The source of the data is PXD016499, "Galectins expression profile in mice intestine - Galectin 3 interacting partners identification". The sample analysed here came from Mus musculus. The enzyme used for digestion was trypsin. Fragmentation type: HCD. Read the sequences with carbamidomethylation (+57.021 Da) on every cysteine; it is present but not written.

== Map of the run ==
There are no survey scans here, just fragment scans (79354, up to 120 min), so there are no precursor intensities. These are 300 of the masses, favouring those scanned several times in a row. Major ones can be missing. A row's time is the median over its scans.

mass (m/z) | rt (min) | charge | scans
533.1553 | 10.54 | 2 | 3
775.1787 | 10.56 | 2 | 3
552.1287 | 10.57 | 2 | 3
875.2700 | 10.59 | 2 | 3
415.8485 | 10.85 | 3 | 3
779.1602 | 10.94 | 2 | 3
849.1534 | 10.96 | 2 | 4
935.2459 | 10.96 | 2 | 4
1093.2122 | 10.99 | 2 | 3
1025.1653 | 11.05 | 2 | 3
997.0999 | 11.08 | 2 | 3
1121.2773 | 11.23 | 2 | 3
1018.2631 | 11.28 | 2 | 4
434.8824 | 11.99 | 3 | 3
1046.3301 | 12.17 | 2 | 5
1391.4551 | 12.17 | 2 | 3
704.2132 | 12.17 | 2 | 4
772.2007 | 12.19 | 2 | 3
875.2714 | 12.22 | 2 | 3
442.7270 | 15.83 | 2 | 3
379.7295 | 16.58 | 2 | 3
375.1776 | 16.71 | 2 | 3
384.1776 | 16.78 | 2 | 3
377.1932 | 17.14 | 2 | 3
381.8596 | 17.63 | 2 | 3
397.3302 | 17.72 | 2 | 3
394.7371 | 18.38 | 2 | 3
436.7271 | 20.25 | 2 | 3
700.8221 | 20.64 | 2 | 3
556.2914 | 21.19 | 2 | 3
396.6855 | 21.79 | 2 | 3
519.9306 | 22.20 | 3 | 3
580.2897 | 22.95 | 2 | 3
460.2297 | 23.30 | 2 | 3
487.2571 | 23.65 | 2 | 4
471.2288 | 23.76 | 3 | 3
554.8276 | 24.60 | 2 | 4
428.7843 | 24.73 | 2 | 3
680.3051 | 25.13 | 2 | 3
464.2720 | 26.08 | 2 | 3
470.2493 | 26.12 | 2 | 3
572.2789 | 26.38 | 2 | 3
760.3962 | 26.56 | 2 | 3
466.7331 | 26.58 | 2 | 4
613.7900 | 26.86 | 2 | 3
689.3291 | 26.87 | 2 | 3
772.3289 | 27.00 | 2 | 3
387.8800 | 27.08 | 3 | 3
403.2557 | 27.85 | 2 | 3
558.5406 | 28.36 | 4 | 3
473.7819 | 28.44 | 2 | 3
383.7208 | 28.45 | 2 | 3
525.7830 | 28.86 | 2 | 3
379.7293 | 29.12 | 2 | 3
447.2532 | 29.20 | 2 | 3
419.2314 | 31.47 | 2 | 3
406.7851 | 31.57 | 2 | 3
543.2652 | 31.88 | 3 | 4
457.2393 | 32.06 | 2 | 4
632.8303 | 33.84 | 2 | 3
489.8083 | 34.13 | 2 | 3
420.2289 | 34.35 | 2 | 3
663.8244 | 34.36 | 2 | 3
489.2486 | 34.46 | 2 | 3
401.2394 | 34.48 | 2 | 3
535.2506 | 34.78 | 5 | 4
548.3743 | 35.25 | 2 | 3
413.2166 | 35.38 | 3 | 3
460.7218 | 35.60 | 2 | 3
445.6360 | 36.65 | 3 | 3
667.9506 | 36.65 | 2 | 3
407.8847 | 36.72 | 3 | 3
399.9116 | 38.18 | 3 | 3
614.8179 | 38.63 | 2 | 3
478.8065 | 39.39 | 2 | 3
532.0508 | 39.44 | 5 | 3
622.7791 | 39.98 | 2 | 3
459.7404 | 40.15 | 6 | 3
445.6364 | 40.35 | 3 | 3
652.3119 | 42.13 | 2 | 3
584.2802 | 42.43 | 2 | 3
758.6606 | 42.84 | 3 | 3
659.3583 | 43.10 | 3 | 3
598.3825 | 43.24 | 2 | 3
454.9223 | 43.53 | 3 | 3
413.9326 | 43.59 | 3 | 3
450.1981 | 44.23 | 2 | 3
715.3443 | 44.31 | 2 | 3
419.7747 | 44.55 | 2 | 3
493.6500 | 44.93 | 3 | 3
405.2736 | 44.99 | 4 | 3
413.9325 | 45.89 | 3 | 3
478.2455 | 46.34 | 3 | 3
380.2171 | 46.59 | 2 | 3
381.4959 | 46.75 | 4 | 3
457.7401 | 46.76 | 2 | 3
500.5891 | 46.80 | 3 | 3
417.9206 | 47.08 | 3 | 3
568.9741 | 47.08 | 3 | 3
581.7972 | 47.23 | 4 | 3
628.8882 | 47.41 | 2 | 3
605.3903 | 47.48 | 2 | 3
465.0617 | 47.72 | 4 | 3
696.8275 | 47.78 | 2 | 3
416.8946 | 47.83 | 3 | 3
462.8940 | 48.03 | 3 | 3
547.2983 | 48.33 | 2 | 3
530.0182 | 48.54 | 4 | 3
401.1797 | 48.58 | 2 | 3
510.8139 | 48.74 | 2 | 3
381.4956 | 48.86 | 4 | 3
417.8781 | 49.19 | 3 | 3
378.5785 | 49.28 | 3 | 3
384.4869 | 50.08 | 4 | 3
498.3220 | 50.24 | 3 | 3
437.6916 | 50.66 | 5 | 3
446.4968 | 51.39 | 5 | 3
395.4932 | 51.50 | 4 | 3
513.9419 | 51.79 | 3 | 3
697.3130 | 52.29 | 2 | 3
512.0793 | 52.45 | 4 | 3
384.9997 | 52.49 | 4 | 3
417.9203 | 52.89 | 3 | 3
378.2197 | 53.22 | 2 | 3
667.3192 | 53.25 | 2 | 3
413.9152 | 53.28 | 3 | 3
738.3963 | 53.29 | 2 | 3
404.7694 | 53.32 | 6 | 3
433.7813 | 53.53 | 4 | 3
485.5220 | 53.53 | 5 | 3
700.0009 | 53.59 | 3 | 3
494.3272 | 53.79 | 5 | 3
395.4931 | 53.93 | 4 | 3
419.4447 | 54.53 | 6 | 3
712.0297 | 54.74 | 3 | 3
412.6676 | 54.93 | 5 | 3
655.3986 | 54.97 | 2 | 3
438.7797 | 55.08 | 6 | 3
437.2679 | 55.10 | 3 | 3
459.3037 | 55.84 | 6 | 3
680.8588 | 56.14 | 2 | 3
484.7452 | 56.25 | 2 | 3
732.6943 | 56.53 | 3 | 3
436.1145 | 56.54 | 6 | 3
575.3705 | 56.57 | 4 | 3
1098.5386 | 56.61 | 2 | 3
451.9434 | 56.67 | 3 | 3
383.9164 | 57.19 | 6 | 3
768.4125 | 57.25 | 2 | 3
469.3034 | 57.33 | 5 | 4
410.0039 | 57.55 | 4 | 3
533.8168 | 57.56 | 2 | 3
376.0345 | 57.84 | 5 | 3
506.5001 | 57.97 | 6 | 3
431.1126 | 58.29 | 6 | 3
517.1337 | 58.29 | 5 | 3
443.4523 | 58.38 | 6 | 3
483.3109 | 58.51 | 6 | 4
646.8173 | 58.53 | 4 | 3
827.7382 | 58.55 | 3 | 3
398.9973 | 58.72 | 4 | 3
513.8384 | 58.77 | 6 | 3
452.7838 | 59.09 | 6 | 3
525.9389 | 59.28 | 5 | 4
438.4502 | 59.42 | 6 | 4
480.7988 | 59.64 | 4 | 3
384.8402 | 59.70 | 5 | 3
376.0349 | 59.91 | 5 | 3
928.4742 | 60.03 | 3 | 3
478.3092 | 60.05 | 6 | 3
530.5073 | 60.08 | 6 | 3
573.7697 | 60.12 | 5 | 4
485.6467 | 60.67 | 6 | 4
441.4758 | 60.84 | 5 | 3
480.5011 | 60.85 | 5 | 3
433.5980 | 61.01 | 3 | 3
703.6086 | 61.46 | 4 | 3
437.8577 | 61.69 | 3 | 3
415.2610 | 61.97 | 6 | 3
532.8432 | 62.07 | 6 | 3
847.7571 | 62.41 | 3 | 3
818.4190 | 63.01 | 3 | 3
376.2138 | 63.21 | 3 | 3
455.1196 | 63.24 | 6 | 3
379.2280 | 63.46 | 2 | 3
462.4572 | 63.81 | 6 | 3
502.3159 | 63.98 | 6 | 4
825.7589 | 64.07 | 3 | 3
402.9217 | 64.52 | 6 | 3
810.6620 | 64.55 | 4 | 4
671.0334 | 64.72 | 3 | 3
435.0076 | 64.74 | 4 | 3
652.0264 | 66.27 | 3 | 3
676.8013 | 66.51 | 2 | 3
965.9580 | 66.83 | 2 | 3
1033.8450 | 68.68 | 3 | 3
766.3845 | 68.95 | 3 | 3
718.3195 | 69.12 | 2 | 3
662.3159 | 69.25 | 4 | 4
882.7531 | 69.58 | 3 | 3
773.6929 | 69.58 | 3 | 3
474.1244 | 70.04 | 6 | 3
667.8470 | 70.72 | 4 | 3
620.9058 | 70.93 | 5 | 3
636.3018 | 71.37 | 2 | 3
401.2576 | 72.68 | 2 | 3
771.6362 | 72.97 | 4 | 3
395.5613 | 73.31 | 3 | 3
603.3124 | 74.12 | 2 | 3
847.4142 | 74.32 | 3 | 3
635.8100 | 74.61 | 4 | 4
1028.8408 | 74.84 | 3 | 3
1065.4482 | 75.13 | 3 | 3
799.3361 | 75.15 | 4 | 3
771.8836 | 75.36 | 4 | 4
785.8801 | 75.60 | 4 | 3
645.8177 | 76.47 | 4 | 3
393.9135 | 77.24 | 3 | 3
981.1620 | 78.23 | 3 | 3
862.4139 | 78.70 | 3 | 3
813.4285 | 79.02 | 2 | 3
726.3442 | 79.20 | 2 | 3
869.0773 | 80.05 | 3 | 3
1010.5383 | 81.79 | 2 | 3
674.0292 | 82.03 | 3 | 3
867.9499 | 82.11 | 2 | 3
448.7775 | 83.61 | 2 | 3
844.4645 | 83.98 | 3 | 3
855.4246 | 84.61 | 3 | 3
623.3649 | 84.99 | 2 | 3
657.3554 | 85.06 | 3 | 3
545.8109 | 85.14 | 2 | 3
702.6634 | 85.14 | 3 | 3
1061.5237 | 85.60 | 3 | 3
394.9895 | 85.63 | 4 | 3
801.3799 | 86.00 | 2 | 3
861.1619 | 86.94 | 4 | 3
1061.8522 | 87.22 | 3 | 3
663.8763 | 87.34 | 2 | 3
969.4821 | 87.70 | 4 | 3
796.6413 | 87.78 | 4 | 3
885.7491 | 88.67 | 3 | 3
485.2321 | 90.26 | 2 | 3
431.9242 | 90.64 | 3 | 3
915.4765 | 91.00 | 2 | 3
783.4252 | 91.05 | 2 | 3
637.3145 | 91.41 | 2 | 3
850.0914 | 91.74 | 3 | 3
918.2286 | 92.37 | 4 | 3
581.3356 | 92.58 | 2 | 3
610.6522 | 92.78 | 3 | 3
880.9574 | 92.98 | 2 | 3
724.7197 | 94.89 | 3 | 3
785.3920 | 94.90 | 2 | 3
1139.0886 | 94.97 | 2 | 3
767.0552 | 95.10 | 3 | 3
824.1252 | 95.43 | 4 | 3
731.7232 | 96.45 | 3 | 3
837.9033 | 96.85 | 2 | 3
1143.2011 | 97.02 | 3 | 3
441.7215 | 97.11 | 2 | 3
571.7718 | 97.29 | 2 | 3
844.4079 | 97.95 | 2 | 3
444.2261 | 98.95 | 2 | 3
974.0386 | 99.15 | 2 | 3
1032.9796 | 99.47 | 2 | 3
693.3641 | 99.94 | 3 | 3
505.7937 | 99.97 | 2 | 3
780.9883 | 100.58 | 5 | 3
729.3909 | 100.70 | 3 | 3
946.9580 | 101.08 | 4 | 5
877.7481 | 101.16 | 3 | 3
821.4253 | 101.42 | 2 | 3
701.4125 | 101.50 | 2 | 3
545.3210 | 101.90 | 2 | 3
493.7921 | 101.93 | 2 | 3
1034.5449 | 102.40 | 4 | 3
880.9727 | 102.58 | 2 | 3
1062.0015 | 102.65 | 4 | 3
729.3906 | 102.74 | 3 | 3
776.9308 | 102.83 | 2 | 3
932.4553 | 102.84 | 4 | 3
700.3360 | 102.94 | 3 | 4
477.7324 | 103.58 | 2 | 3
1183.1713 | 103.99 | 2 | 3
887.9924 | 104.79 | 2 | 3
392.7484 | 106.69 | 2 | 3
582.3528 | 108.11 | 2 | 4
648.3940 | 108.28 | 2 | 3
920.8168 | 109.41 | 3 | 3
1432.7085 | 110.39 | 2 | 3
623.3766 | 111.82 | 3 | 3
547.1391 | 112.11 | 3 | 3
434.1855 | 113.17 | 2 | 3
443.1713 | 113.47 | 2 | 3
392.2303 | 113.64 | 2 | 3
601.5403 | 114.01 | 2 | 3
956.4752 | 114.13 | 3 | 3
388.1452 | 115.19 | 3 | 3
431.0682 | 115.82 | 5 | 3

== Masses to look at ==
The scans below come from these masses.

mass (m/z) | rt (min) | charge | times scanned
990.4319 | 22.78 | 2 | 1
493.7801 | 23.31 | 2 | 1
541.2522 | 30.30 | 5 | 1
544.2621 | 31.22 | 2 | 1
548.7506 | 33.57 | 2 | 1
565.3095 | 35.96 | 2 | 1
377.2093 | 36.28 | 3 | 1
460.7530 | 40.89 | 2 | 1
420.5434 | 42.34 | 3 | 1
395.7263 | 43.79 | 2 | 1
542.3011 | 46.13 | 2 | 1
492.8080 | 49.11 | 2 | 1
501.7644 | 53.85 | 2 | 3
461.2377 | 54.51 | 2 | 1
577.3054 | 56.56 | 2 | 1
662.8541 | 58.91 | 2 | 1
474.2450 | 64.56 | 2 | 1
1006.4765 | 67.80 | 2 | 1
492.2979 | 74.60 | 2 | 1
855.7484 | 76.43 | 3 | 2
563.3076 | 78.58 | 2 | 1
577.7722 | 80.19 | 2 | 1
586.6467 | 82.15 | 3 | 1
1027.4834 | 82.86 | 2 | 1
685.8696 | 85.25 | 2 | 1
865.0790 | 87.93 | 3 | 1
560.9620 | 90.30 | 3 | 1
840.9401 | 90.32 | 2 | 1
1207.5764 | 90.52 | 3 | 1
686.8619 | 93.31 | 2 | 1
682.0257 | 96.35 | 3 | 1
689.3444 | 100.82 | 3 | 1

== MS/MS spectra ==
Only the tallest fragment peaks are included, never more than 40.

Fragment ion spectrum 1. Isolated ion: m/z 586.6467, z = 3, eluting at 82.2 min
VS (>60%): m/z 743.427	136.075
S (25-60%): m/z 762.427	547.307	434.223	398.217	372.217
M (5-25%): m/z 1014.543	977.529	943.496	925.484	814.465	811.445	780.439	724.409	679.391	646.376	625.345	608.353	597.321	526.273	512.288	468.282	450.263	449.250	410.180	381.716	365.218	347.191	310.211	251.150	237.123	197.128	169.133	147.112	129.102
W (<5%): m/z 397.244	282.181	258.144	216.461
First choice: none found

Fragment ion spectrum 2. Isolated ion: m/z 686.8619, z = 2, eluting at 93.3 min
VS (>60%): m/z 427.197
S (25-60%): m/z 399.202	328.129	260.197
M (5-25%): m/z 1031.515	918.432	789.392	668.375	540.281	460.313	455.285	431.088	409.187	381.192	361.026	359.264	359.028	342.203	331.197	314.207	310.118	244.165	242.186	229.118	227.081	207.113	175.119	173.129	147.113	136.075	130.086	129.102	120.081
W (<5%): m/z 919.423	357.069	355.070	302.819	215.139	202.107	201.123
First choice: (fo)-TVIIEQSWGSPK
Probability: 85%
Peaks accounted for: 129.102 = y1-H2O, 130.086 = y1-NH3, 147.113 = y1, 201.123 = a2, 229.118 = b2, 244.165 = y2, 314.207 = a3, 331.197 = y3, 342.203 = b3, 455.285 = b4, 789.392 = y7, 918.432 = y8, 1031.515 = y9

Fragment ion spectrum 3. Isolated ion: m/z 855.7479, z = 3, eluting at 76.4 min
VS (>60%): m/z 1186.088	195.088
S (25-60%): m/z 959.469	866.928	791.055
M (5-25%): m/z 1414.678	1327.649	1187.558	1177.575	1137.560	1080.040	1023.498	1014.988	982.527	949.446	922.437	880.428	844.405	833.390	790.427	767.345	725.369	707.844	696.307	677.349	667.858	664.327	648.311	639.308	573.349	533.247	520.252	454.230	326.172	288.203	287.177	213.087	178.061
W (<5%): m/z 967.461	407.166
First choice: GHPDLQGQPADDIFESIGDRELR
Probability: 90%
Peaks accounted for: 195.088 = b2, 213.087 = int. PD, 287.177 = y4 2+, 288.203 = y2, 326.172 = int. PDL, 407.166 = b4, 454.230 = int. PDLQ, 520.252 = b5, 573.349 = y4, 639.308 = int. PDLQGQ, 648.311 = b6, 667.858 = y11 2+, 725.369 = y12 2+, 791.055 = y21 3+, 833.390 = b8, 866.928 = y15 2+, 922.437 = y16-NH3 2+, 959.469 = y17 2+, 1014.988 = y18-NH3 2+, 1023.498 = y18 2+, 1080.040 = y19 2+, 1137.560 = y20 2+, 1177.575 = y21-NH3 2+, 1186.088 = y21 2+, 1187.558 = b22-NH3 2+

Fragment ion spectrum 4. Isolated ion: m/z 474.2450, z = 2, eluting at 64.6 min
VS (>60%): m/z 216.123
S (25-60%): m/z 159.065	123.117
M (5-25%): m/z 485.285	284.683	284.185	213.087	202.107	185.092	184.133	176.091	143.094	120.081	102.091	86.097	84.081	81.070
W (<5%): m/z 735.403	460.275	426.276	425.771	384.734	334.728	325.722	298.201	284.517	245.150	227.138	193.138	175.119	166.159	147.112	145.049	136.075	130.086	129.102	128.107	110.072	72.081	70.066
First choice: (+26)-DAFQALEK
Probability: 40%
Peaks accounted for: 84.081 = immonium K-NH3, 86.097 = immonium L/I, 120.081 = immonium F, 129.102 = y1-H2O, 130.086 = y1-NH3, 147.112 = y1, 185.092 = a2, 213.087 = b2, 460.275 = y4, 735.403 = y6

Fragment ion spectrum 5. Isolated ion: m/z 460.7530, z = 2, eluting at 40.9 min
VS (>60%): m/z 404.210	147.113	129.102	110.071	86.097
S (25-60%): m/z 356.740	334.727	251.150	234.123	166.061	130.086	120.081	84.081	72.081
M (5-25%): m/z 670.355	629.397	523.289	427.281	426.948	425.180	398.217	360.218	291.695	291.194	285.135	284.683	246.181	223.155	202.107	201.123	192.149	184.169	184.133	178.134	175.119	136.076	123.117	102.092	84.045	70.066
First choice: LHFYNVK
Probability: 99%
Peaks accounted for: 72.081 = immonium V, 84.081 = immonium K-NH3, 86.097 = immonium L/I, 110.071 = immonium H, 120.081 = immonium F, 129.102 = y1-H2O, 130.086 = y1-NH3, 136.076 = immonium Y, 147.113 = y1, 223.155 = a2, 246.181 = y2, 251.150 = b2, 285.135 = int. HF, 398.217 = b3, 404.210 = y6 2+, 425.180 = int. FYN, 523.289 = y4, 670.355 = y5

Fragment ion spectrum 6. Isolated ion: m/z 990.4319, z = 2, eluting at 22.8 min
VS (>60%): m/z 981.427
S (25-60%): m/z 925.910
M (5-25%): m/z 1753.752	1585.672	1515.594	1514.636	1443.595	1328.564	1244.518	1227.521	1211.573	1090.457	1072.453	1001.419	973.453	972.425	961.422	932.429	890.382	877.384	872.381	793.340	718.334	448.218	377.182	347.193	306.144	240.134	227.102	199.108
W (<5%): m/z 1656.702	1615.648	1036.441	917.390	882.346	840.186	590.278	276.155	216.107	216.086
First choice: EPPAAADTHEAGDQNEAEK
Probability: 99%
Peaks accounted for: 199.108 = a2, 227.102 = b2, 240.134 = int. PAA, 276.155 = y2, 306.144 = b3-H2O, 347.193 = y3, 377.182 = b4-H2O, 448.218 = b5-H2O, 590.278 = y5, 718.334 = y6, 793.340 = y15 2+, 872.381 = b9-H2O, 877.384 = y17 2+, 890.382 = y8, 925.910 = y18 2+, 961.422 = y9, 981.427 = prec-H2O 2+, 1090.457 = y10, 1227.521 = y11, 1244.518 = b13-H2O, 1328.564 = y12, 1443.595 = y13, 1514.636 = y14, 1585.672 = y15, 1615.648 = b16-H2O, 1656.702 = y16, 1753.752 = y17

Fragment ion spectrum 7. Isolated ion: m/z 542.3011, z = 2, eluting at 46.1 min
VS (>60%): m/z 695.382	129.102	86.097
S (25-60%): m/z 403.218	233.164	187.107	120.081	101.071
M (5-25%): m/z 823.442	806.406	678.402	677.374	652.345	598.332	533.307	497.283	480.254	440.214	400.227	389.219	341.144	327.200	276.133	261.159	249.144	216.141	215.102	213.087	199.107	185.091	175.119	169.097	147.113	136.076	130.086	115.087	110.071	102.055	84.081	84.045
First choice: IFQPTPPGAR
Probability: 99%
Peaks accounted for: 84.045 = immonium Q-NH3, 86.097 = immonium L/I, 101.071 = immonium Q, 120.081 = immonium F, 175.119 = y1, 199.107 = int. PT, 233.164 = a2, 249.144 = y5 2+, 261.159 = b2, 276.133 = int. FQ, 389.219 = b3, 400.227 = y4, 403.218 = y8-H2O 2+, 480.254 = y5-NH3, 497.283 = y5, 598.332 = y6, 677.374 = y7-H2O, 695.382 = y7, 806.406 = y8-NH3, 823.442 = y8

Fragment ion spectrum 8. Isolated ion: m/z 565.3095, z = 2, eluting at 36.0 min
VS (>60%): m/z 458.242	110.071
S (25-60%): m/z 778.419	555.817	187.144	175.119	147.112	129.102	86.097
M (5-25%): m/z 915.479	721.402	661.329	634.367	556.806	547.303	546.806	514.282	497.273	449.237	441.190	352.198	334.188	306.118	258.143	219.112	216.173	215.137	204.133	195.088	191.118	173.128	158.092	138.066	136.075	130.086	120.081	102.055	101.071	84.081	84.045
First choice: TLHGSALFQR
Probability: 99%
Peaks accounted for: 84.045 = immonium Q-NH3, 86.097 = immonium L/I, 101.071 = immonium Q, 110.071 = immonium H, 120.081 = immonium F, 158.092 = y1-NH3, 175.119 = y1, 187.144 = a2, 195.088 = int. HG, 215.137 = b2, 334.188 = b3-H2O, 352.198 = b3, 449.237 = y8-H2O 2+, 458.242 = y8 2+, 634.367 = y5, 721.402 = y6, 778.419 = y7, 915.479 = y8

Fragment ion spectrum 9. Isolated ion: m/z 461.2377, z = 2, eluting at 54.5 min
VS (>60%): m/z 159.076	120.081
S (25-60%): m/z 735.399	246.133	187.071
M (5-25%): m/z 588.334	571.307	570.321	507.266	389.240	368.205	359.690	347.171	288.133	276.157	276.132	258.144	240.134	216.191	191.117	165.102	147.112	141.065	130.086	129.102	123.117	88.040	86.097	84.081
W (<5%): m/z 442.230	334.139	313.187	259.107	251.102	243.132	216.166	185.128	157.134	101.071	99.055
First choice: DAFQALEK
Probability: 95%
Peaks accounted for: 84.081 = immonium K-NH3, 86.097 = immonium L/I, 88.040 = a1, 101.071 = immonium Q, 120.081 = immonium F, 129.102 = y1-H2O, 130.086 = y1-NH3, 147.112 = y1, 157.134 = int. AL-CO, 159.076 = a2, 185.128 = int. AL, 187.071 = b2, 243.132 = int. LE, 258.144 = y2-H2O, 276.132 = int. FQ, 276.157 = y2, 313.187 = int. QAL, 334.139 = b3, 347.171 = int. AFQ, 359.690 = y6-NH3 2+, 368.205 = y6 2+, 389.240 = y3, 442.230 = int. QALE, 570.321 = y5-H2O, 571.307 = y5-NH3, 588.334 = y5, 735.399 = y6

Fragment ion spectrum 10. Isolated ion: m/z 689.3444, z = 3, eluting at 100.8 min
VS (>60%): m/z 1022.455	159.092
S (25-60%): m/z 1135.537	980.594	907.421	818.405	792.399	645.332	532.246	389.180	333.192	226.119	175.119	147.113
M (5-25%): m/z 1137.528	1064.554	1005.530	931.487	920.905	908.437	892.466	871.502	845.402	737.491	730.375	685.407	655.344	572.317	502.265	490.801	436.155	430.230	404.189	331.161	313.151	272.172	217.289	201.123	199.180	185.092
First choice: TTQVPQYILDDFIQNDR
Probability: 99%
Peaks accounted for: 175.119 = y1, 185.092 = b2-H2O, 226.119 = int. PQ, 313.151 = b3-H2O, 331.161 = b3, 389.180 = int. PQY, 404.189 = y3, 430.230 = b4, 502.265 = int. PQYI, 532.246 = y4, 645.332 = y5, 655.344 = b6, 730.375 = int. PQYILD, 792.399 = y6, 818.405 = b7, 907.421 = y7, 931.487 = b8, 1022.455 = y8, 1135.537 = y9

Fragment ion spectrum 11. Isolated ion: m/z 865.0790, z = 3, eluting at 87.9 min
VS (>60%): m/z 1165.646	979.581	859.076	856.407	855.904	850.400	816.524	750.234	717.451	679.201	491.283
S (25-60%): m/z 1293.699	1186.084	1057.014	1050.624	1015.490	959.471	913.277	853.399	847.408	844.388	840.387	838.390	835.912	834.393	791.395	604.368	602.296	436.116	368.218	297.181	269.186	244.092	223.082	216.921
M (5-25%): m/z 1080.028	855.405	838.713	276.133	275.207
First choice: (fo)-GHPDLQGQPADDIFESIGDRELR
Probability: 30%
Peaks accounted for: 223.082 = b2, 859.076 = prec-H2O 3+, 959.471 = y17 2+, 1080.028 = y19 2+, 1186.084 = y21 2+

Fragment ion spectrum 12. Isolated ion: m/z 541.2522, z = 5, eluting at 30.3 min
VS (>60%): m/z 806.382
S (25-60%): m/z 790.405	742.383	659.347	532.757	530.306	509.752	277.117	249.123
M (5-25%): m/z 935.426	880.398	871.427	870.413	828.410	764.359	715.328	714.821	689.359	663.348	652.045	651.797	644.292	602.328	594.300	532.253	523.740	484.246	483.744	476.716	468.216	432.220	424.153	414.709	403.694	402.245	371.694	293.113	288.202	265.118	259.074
First choice: no reliable match

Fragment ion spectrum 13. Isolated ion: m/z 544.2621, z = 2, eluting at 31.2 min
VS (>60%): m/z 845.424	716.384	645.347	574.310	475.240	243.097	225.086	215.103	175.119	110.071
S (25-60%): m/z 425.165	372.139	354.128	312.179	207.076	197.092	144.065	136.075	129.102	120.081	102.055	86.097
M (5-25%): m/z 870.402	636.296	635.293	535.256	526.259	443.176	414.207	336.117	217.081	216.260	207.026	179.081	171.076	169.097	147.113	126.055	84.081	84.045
First choice: (ac)-EAEAAVYHR
Probability: 65%
Peaks accounted for: 84.045 = immonium E-H2O, 102.055 = immonium E, 110.071 = immonium H, 136.075 = immonium Y, 144.065 = a1, 175.119 = y1, 215.103 = a2, 225.086 = b2-H2O, 243.097 = b2, 312.179 = y2, 354.128 = b3-H2O, 372.139 = b3, 414.207 = y7-H2O 2+, 425.165 = b4-H2O, 443.176 = b4, 475.240 = y3, 535.256 = prec-H2O 2+, 574.310 = y4, 645.347 = y5, 716.384 = y6, 845.424 = y7

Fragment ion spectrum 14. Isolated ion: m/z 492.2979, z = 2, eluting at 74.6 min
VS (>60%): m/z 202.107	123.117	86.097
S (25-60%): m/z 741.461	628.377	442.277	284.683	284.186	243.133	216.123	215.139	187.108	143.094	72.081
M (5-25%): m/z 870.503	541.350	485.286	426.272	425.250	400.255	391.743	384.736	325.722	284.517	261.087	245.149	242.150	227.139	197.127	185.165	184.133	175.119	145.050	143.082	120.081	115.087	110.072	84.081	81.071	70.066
First choice: LELSVPGIR
Probability: 99%
Peaks accounted for: 70.066 = immonium P, 72.081 = immonium V, 86.097 = immonium L/I, 175.119 = y1, 215.139 = a2, 243.133 = b2, 425.250 = y4-NH3, 442.277 = y4, 541.350 = y5, 628.377 = y6, 741.461 = y7, 870.503 = y8

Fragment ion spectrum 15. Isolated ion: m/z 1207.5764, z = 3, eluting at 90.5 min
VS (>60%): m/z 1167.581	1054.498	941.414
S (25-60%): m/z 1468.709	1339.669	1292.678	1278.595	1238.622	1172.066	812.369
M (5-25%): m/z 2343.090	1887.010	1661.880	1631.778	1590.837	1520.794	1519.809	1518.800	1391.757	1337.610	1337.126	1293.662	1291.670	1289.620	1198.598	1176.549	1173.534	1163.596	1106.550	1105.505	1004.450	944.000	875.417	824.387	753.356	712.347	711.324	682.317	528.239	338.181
First choice: LLGGQTSYQSAGDPKEDELYETAIIETNCVYR
Probability: 90%
Peaks accounted for: 338.181 = y2, 711.324 = y5, 712.347 = int. PKEDEL, 812.369 = y6, 941.414 = y7, 1054.498 = y8, 1106.550 = b11, 1167.581 = y9, 1172.066 = y19 2+, 1238.622 = y10, 1278.595 = b13, 1337.126 = y23 2+, 1339.669 = y11, 1468.709 = y12, 1631.778 = y13, 2343.090 = y19

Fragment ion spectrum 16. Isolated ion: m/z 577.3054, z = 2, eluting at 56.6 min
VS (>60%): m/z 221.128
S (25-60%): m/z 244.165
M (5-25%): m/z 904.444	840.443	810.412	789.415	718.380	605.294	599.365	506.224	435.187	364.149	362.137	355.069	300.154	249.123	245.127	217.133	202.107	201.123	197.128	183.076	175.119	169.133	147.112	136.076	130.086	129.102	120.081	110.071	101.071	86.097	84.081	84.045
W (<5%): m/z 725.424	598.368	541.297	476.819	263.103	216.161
First choice: FPVLSYYHK
Probability: 90%
Peaks accounted for: 84.081 = immonium K-NH3, 86.097 = immonium L/I, 110.071 = immonium H, 120.081 = immonium F, 129.102 = y1-H2O, 130.086 = y1-NH3, 136.076 = immonium Y, 147.112 = y1, 217.133 = a2, 245.127 = b2, 810.412 = y6
Looks chimeric with: TFDAIVM(ox)DPK/2 at m/z 576.78, with 244.165 = y2, 249.123 = b2, 364.149 = b3, 435.187 = b4, 506.224 = y4, 605.294 = y5, 718.380 = y6, 789.415 = y7, 904.444 = y8

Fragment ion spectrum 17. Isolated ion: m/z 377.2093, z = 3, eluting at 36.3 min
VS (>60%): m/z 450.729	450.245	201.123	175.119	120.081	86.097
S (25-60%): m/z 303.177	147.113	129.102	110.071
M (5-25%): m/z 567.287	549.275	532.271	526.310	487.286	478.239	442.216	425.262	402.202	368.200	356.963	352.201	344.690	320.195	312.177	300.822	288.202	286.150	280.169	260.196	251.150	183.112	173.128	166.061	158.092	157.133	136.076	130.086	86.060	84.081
First choice: TLHGSALFQR
Probability: 99%
Peaks accounted for: 86.097 = immonium L/I, 110.071 = immonium H, 120.081 = immonium F, 158.092 = y1-NH3, 175.119 = y1, 251.150 = int. LH, 286.150 = y2-NH3, 303.177 = y2, 352.201 = b3, 450.245 = y3, 478.239 = b5-H2O, 549.275 = b6-H2O, 567.287 = b6

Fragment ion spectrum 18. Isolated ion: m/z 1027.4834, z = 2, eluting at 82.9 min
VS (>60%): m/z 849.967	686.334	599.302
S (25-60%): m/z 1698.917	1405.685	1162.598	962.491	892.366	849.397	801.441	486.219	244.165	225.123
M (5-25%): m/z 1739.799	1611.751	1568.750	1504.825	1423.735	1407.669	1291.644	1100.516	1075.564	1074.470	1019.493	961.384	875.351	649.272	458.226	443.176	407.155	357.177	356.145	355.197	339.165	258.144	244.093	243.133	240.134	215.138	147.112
First choice: (ac)-VTNEYNESLLYSPEEPK
Probability: 85%
Peaks accounted for: 147.112 = y1, 215.138 = a2, 225.123 = b2-H2O, 243.133 = b2, 244.093 = int. NE, 244.165 = y2, 339.165 = b3-H2O, 355.197 = y3-H2O, 356.145 = int. PEE, 357.177 = b3, 407.155 = int. NEY, 443.176 = int. SPEE, 458.226 = a4, 486.219 = b4, 599.302 = y5, 686.334 = y6, 849.397 = y7, 892.366 = b7, 961.384 = b8-H2O, 1074.470 = b9-H2O, 1075.564 = y9, 1162.598 = y10, 1291.644 = y11, 1405.685 = y12, 1568.750 = y13

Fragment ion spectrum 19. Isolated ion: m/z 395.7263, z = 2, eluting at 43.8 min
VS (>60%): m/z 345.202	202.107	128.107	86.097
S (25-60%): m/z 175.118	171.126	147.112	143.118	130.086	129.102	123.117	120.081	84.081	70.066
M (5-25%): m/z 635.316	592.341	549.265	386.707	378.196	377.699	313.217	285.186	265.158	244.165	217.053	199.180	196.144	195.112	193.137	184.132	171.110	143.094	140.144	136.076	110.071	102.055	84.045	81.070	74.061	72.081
First choice: TPALNFK
Probability: 98%
Peaks accounted for: 70.066 = immonium P, 74.061 = a1, 84.081 = immonium K-NH3, 86.097 = immonium L/I, 120.081 = immonium F, 129.102 = y1-H2O, 130.086 = y1-NH3, 147.112 = y1, 171.110 = a2, 345.202 = y6 2+, 592.341 = y5

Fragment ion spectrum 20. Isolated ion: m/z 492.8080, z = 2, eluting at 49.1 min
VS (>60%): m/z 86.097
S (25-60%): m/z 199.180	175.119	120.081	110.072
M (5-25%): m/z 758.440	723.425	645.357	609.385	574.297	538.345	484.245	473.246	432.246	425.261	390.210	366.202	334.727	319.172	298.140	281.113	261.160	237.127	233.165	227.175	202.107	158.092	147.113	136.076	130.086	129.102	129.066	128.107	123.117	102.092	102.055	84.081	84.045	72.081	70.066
First choice: ILLAAAPTSK
Probability: 90%
Peaks accounted for: 70.066 = immonium P, 84.081 = immonium K-NH3, 86.097 = immonium L/I, 129.102 = y1-H2O, 130.086 = y1-NH3, 147.113 = y1, 199.180 = a2, 227.175 = b2, 432.246 = y4, 645.357 = y7, 758.440 = y8
Looks chimeric with: LFNAIIHR/2 at m/z 492.29, with 175.119 = y1, 261.160 = b2, 425.261 = y3, 538.345 = y4, 609.385 = y5, 723.425 = y6

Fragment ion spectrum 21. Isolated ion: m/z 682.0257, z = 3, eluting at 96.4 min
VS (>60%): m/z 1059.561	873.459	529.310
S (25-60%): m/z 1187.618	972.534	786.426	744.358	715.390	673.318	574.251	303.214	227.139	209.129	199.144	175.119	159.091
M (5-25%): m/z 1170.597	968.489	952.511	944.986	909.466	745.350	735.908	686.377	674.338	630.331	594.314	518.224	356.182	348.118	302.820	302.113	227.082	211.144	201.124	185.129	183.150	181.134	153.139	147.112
First choice: unidentified

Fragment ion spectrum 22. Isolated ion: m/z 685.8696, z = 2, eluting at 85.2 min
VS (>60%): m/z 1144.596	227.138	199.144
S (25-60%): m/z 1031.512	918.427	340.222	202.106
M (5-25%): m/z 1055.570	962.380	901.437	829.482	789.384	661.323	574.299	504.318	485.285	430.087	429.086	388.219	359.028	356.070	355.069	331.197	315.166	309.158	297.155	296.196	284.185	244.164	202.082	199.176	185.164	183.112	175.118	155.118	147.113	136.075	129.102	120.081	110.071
Compared with scan 2, the neutral mass is about 1.98 Da lighter. Recurring here: that scan's y1, y2, y3, y7, y8 and y9. Shifted by that mass: scan 2's b2 to 227.138, b3 to 340.222.
First choice: (+26)-TVIIEQSWGSPK
Probability: 60%
Peaks accounted for: 129.102 = y1-H2O, 147.113 = y1, 199.144 = a2, 227.138 = b2, 244.164 = y2, 331.197 = y3, 340.222 = b3, 388.219 = y4, 574.299 = y5, 661.323 = y6, 789.384 = y7, 918.427 = y8, 1031.512 = y9, 1144.596 = y10

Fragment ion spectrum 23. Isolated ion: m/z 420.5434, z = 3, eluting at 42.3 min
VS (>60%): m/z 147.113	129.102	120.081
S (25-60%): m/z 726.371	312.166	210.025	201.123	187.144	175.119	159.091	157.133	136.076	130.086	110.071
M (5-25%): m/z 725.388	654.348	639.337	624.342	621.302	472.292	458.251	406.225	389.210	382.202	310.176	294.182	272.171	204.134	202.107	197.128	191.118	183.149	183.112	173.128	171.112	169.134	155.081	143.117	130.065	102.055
First choice: DIREHEWFK
Probability: 90%
Peaks accounted for: 102.055 = immonium E, 110.071 = immonium H, 120.081 = immonium F, 129.102 = y1-H2O, 130.086 = y1-NH3, 147.113 = y1, 159.091 = immonium W, 201.123 = a2, 294.182 = y2, 382.202 = y8 3+

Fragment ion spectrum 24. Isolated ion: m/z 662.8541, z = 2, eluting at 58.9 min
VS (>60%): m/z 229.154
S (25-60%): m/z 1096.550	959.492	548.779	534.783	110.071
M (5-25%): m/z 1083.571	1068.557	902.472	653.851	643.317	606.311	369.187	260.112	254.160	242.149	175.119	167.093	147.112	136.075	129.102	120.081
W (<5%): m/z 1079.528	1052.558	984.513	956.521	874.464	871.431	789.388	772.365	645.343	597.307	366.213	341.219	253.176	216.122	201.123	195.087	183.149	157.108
First choice: RPDLYGSLGHPL
Probability: 99%
Peaks accounted for: 110.071 = immonium H, 136.075 = immonium Y, 167.093 = int. GH-CO, 195.087 = int. GH, 201.123 = int. SL, 229.154 = y2, 254.160 = b2, 366.213 = y3, 369.187 = b3, 548.779 = b10 2+, 597.307 = b11 2+, 653.851 = prec-H2O 2+, 772.365 = b7-NH3, 789.388 = b7, 902.472 = b8, 956.521 = y9, 959.492 = b9, 1068.557 = a10, 1079.528 = b10-NH3, 1096.550 = b10

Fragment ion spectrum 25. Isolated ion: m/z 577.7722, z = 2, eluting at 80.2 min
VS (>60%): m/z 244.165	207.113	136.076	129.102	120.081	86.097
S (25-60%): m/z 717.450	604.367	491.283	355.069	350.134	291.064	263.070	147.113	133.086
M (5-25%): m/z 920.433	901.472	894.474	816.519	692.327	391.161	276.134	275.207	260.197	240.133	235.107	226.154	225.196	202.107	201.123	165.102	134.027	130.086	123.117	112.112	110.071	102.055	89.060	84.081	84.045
First choice: SFDIDAFDPK
Probability: 99%
Peaks accounted for: 84.081 = immonium K-NH3, 86.097 = immonium L/I, 120.081 = immonium F, 129.102 = y1-H2O, 130.086 = y1-NH3, 147.113 = y1, 207.113 = a2, 226.154 = y2-H2O, 235.107 = b2, 244.165 = y2, 350.134 = b3, 692.327 = y6, 920.433 = y8

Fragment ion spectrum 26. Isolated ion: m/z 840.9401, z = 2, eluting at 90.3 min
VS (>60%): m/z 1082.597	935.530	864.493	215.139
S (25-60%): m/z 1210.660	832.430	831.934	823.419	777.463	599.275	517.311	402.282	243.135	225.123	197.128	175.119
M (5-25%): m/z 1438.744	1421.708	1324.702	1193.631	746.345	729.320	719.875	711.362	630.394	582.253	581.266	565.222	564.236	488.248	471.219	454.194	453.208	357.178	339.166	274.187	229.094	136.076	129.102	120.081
First choice: (fo)-TLNNQFASFIDKVR
Probability: 45%
Not ruled out: T(fo)LNNQFASFIDKVR (30%)
Localization is not certain.
Fragments explained for the first candidate: 120.081 = immonium F, 175.119 = y1, 215.139 = a2, 225.123 = b2-H2O, 229.094 = int. NN, 243.135 = b2, 274.187 = y2, 339.166 = b3-H2O, 357.178 = b3, 402.282 = y3, 453.208 = b4-H2O, 454.194 = b4-NH3, 471.219 = b4, 517.311 = y4, 581.266 = b5-H2O, 582.253 = b5-NH3, 599.275 = b5, 630.394 = y5, 711.362 = y12-NH3 2+, 719.875 = y12 2+, 729.320 = b6-NH3, 746.345 = b6, 777.463 = y6, 831.934 = prec-H2O 2+, 832.430 = prec-NH3 2+, 864.493 = y7, 935.530 = y8, 1082.597 = y9, 1193.631 = y10-NH3, 1210.660 = y10, 1324.702 = y11, 1421.708 = y12-NH3, 1438.744 = y12

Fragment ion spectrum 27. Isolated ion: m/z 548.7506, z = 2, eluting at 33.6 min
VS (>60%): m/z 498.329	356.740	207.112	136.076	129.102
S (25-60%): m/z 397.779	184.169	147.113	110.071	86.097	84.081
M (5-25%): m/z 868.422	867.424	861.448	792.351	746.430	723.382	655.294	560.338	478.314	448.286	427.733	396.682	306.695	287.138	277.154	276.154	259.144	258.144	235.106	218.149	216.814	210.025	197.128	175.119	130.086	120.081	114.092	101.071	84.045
First choice: (ac)-VYHTYDEK
Probability: 85%
Peaks accounted for: 84.045 = immonium E-H2O, 84.081 = immonium K-NH3, 110.071 = immonium H, 114.092 = a1, 129.102 = y1-H2O, 130.086 = y1-NH3, 136.076 = immonium Y, 147.113 = y1, 258.144 = y2-H2O, 276.154 = y2, 277.154 = a2, 287.138 = b2-H2O, 396.682 = y6 2+, 655.294 = y5, 792.351 = y6

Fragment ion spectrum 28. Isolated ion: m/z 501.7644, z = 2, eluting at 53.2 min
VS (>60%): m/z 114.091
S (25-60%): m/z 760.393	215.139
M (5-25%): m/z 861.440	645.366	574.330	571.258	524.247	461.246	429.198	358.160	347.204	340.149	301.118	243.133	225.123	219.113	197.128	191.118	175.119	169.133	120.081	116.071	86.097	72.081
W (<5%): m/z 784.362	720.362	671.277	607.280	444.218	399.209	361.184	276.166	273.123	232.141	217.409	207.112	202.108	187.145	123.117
First choice: (ac)-VTDALNATR
Probability: 85%
Peaks accounted for: 72.081 = immonium V, 86.097 = immonium L/I, 114.091 = a1, 175.119 = y1, 215.139 = a2, 225.123 = b2-H2O, 243.133 = b2, 276.166 = y2, 340.149 = b3-H2O, 347.204 = y3, 358.160 = b3, 429.198 = b4, 444.218 = y4-NH3, 461.246 = y4, 574.330 = y5, 645.366 = y6, 760.393 = y7, 861.440 = y8

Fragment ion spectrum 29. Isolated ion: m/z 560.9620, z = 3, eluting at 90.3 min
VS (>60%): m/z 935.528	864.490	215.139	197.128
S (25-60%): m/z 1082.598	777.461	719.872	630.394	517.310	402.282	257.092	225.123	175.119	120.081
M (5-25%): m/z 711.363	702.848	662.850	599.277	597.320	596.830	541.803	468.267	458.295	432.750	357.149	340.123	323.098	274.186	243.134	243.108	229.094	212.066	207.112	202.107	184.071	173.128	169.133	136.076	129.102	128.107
First choice: (fo)-TLNNQFASFIDKVR
Probability: 80%
Not ruled out: T(fo)LNNQFASFIDKVR (5%)
Localization is not certain.
Fragments explained for the first candidate: 120.081 = immonium F, 175.119 = y1, 215.139 = a2, 225.123 = b2-H2O, 229.094 = int. NN, 243.108 = int. NQ, 243.134 = b2, 274.186 = y2, 357.149 = int. NNQ, 402.282 = y3, 432.750 = y7 2+, 468.267 = y8 2+, 517.310 = y4, 541.803 = y9 2+, 596.830 = y10-H2O 2+, 597.320 = y10-NH3 2+, 599.277 = b5, 630.394 = y5, 662.850 = y11 2+, 711.363 = y12-NH3 2+, 719.872 = y12 2+, 777.461 = y6, 864.490 = y7, 935.528 = y8, 1082.598 = y9

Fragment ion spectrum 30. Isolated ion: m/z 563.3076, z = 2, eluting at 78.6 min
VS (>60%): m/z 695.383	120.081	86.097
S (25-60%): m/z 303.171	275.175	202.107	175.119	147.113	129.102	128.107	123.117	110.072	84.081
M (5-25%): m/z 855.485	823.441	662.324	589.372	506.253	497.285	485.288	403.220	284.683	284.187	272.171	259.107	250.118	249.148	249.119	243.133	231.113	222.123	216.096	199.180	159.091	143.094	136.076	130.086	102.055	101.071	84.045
Relative to scan 7, this peptide measures about 42.01 Da heavier. Recurring here: that scan's y1, y5, y5 2+ and y7. Moved by the same mass: that scan's b2 to 303.171.
First choice: (ac)-IFQPTPPGAR
Probability: 75%
Peaks accounted for: 84.045 = immonium Q-NH3, 86.097 = immonium L/I, 101.071 = immonium Q, 120.081 = immonium F, 128.107 = a1, 175.119 = y1, 249.148 = y5 2+, 275.175 = a2, 303.171 = b2, 403.220 = y8-H2O 2+, 497.285 = y5, 695.383 = y7, 823.441 = b7

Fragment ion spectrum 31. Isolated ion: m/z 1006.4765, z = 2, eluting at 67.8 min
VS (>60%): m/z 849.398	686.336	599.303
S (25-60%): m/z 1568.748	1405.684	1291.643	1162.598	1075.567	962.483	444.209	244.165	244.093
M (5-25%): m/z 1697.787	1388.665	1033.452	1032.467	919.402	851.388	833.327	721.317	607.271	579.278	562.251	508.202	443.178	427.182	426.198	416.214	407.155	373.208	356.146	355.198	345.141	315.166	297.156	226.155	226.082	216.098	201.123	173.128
Relative to scan 18, the neutral mass is about 42.01 Da lighter. Shared peaks include that scan's y5, y6, y7, y9, y10, y11, y12 and y13. Moved by the same mass: scan 18's b2 to 201.123, b3 to 315.166, b4 to 444.209.
First choice: VTNEYNESLLYSPEEPK
Probability: 99%
Peaks accounted for: 173.128 = a2, 201.123 = b2, 216.098 = int. TN, 226.082 = int. NE-H2O, 226.155 = y2-H2O, 244.093 = int. NE, 244.165 = y2, 297.156 = b3-H2O, 315.166 = b3, 345.141 = int. TNE, 355.198 = y3-H2O, 356.146 = int. PEE, 373.208 = y3, 407.155 = int. NEY, 416.214 = a4, 426.198 = b4-H2O, 427.182 = b4-NH3, 443.178 = int. SPEE, 444.209 = b4, 508.202 = int. TNEY, 579.278 = a5, 599.303 = y5, 607.271 = b5, 686.336 = y6, 721.317 = b6, 833.327 = b7-NH3, 849.398 = y7, 962.483 = y8, 1032.467 = b9-H2O, 1033.452 = b9-NH3, 1075.567 = y9, 1162.598 = y10, 1291.643 = y11, 1388.665 = y12-NH3, 1405.684 = y12, 1568.748 = y13, 1697.787 = y14

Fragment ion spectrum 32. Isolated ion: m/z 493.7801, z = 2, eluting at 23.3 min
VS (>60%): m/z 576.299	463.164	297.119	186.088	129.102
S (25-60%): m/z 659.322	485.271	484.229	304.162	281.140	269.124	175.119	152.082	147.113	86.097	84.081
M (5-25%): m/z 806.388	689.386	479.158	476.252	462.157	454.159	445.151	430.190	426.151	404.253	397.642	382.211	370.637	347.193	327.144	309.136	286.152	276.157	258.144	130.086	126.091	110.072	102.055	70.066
First choice: unknown

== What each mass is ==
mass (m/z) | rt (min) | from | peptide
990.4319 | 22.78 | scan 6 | EPPAAADTHEAGDQNEAEK
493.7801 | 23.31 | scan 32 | unlabelled
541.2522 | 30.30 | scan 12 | unlabelled
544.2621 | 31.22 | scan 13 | (ac)-EAEAAVYHR (uncertain)
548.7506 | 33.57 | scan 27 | (ac)-VYHTYDEK
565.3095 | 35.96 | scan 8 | TLHGSALFQR
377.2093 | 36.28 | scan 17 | TLHGSALFQR
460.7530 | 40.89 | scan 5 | LHFYNVK
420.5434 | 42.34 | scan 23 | DIREHEWFK
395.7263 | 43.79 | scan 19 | TPALNFK
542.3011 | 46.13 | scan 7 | IFQPTPPGAR
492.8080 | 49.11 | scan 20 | ILLAAAPTSK
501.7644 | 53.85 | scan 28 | (ac)-VTDALNATR
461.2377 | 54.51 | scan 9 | DAFQALEK
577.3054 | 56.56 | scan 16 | FPVLSYYHK
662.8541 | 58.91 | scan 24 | RPDLYGSLGHPL
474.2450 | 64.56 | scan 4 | (+26)-DAFQALEK (only a guess)
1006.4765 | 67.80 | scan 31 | VTNEYNESLLYSPEEPK
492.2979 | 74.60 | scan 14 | LELSVPGIR
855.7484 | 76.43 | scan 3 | GHPDLQGQPADDIFESIGDRELR
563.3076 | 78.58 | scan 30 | (ac)-IFQPTPPGAR (uncertain)
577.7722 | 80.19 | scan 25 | SFDIDAFDPK
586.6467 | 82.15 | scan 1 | unlabelled
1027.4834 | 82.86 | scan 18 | (ac)-VTNEYNESLLYSPEEPK
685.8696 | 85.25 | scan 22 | (+26)-TVIIEQSWGSPK (uncertain)
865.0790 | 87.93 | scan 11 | (fo)-GHPDLQGQPADDIFESIGDRELR (only a guess)
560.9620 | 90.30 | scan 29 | (fo)-TLNNQFASFIDKVR (site uncertain)
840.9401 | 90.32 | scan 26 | (fo)-TLNNQFASFIDKVR (only a guess)
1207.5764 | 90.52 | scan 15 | LLGGQTSYQSAGDPKEDELYETAIIETNCVYR
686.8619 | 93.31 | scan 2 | (fo)-TVIIEQSWGSPK
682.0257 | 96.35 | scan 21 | unlabelled
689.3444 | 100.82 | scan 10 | TTQVPQYILDDFIQNDR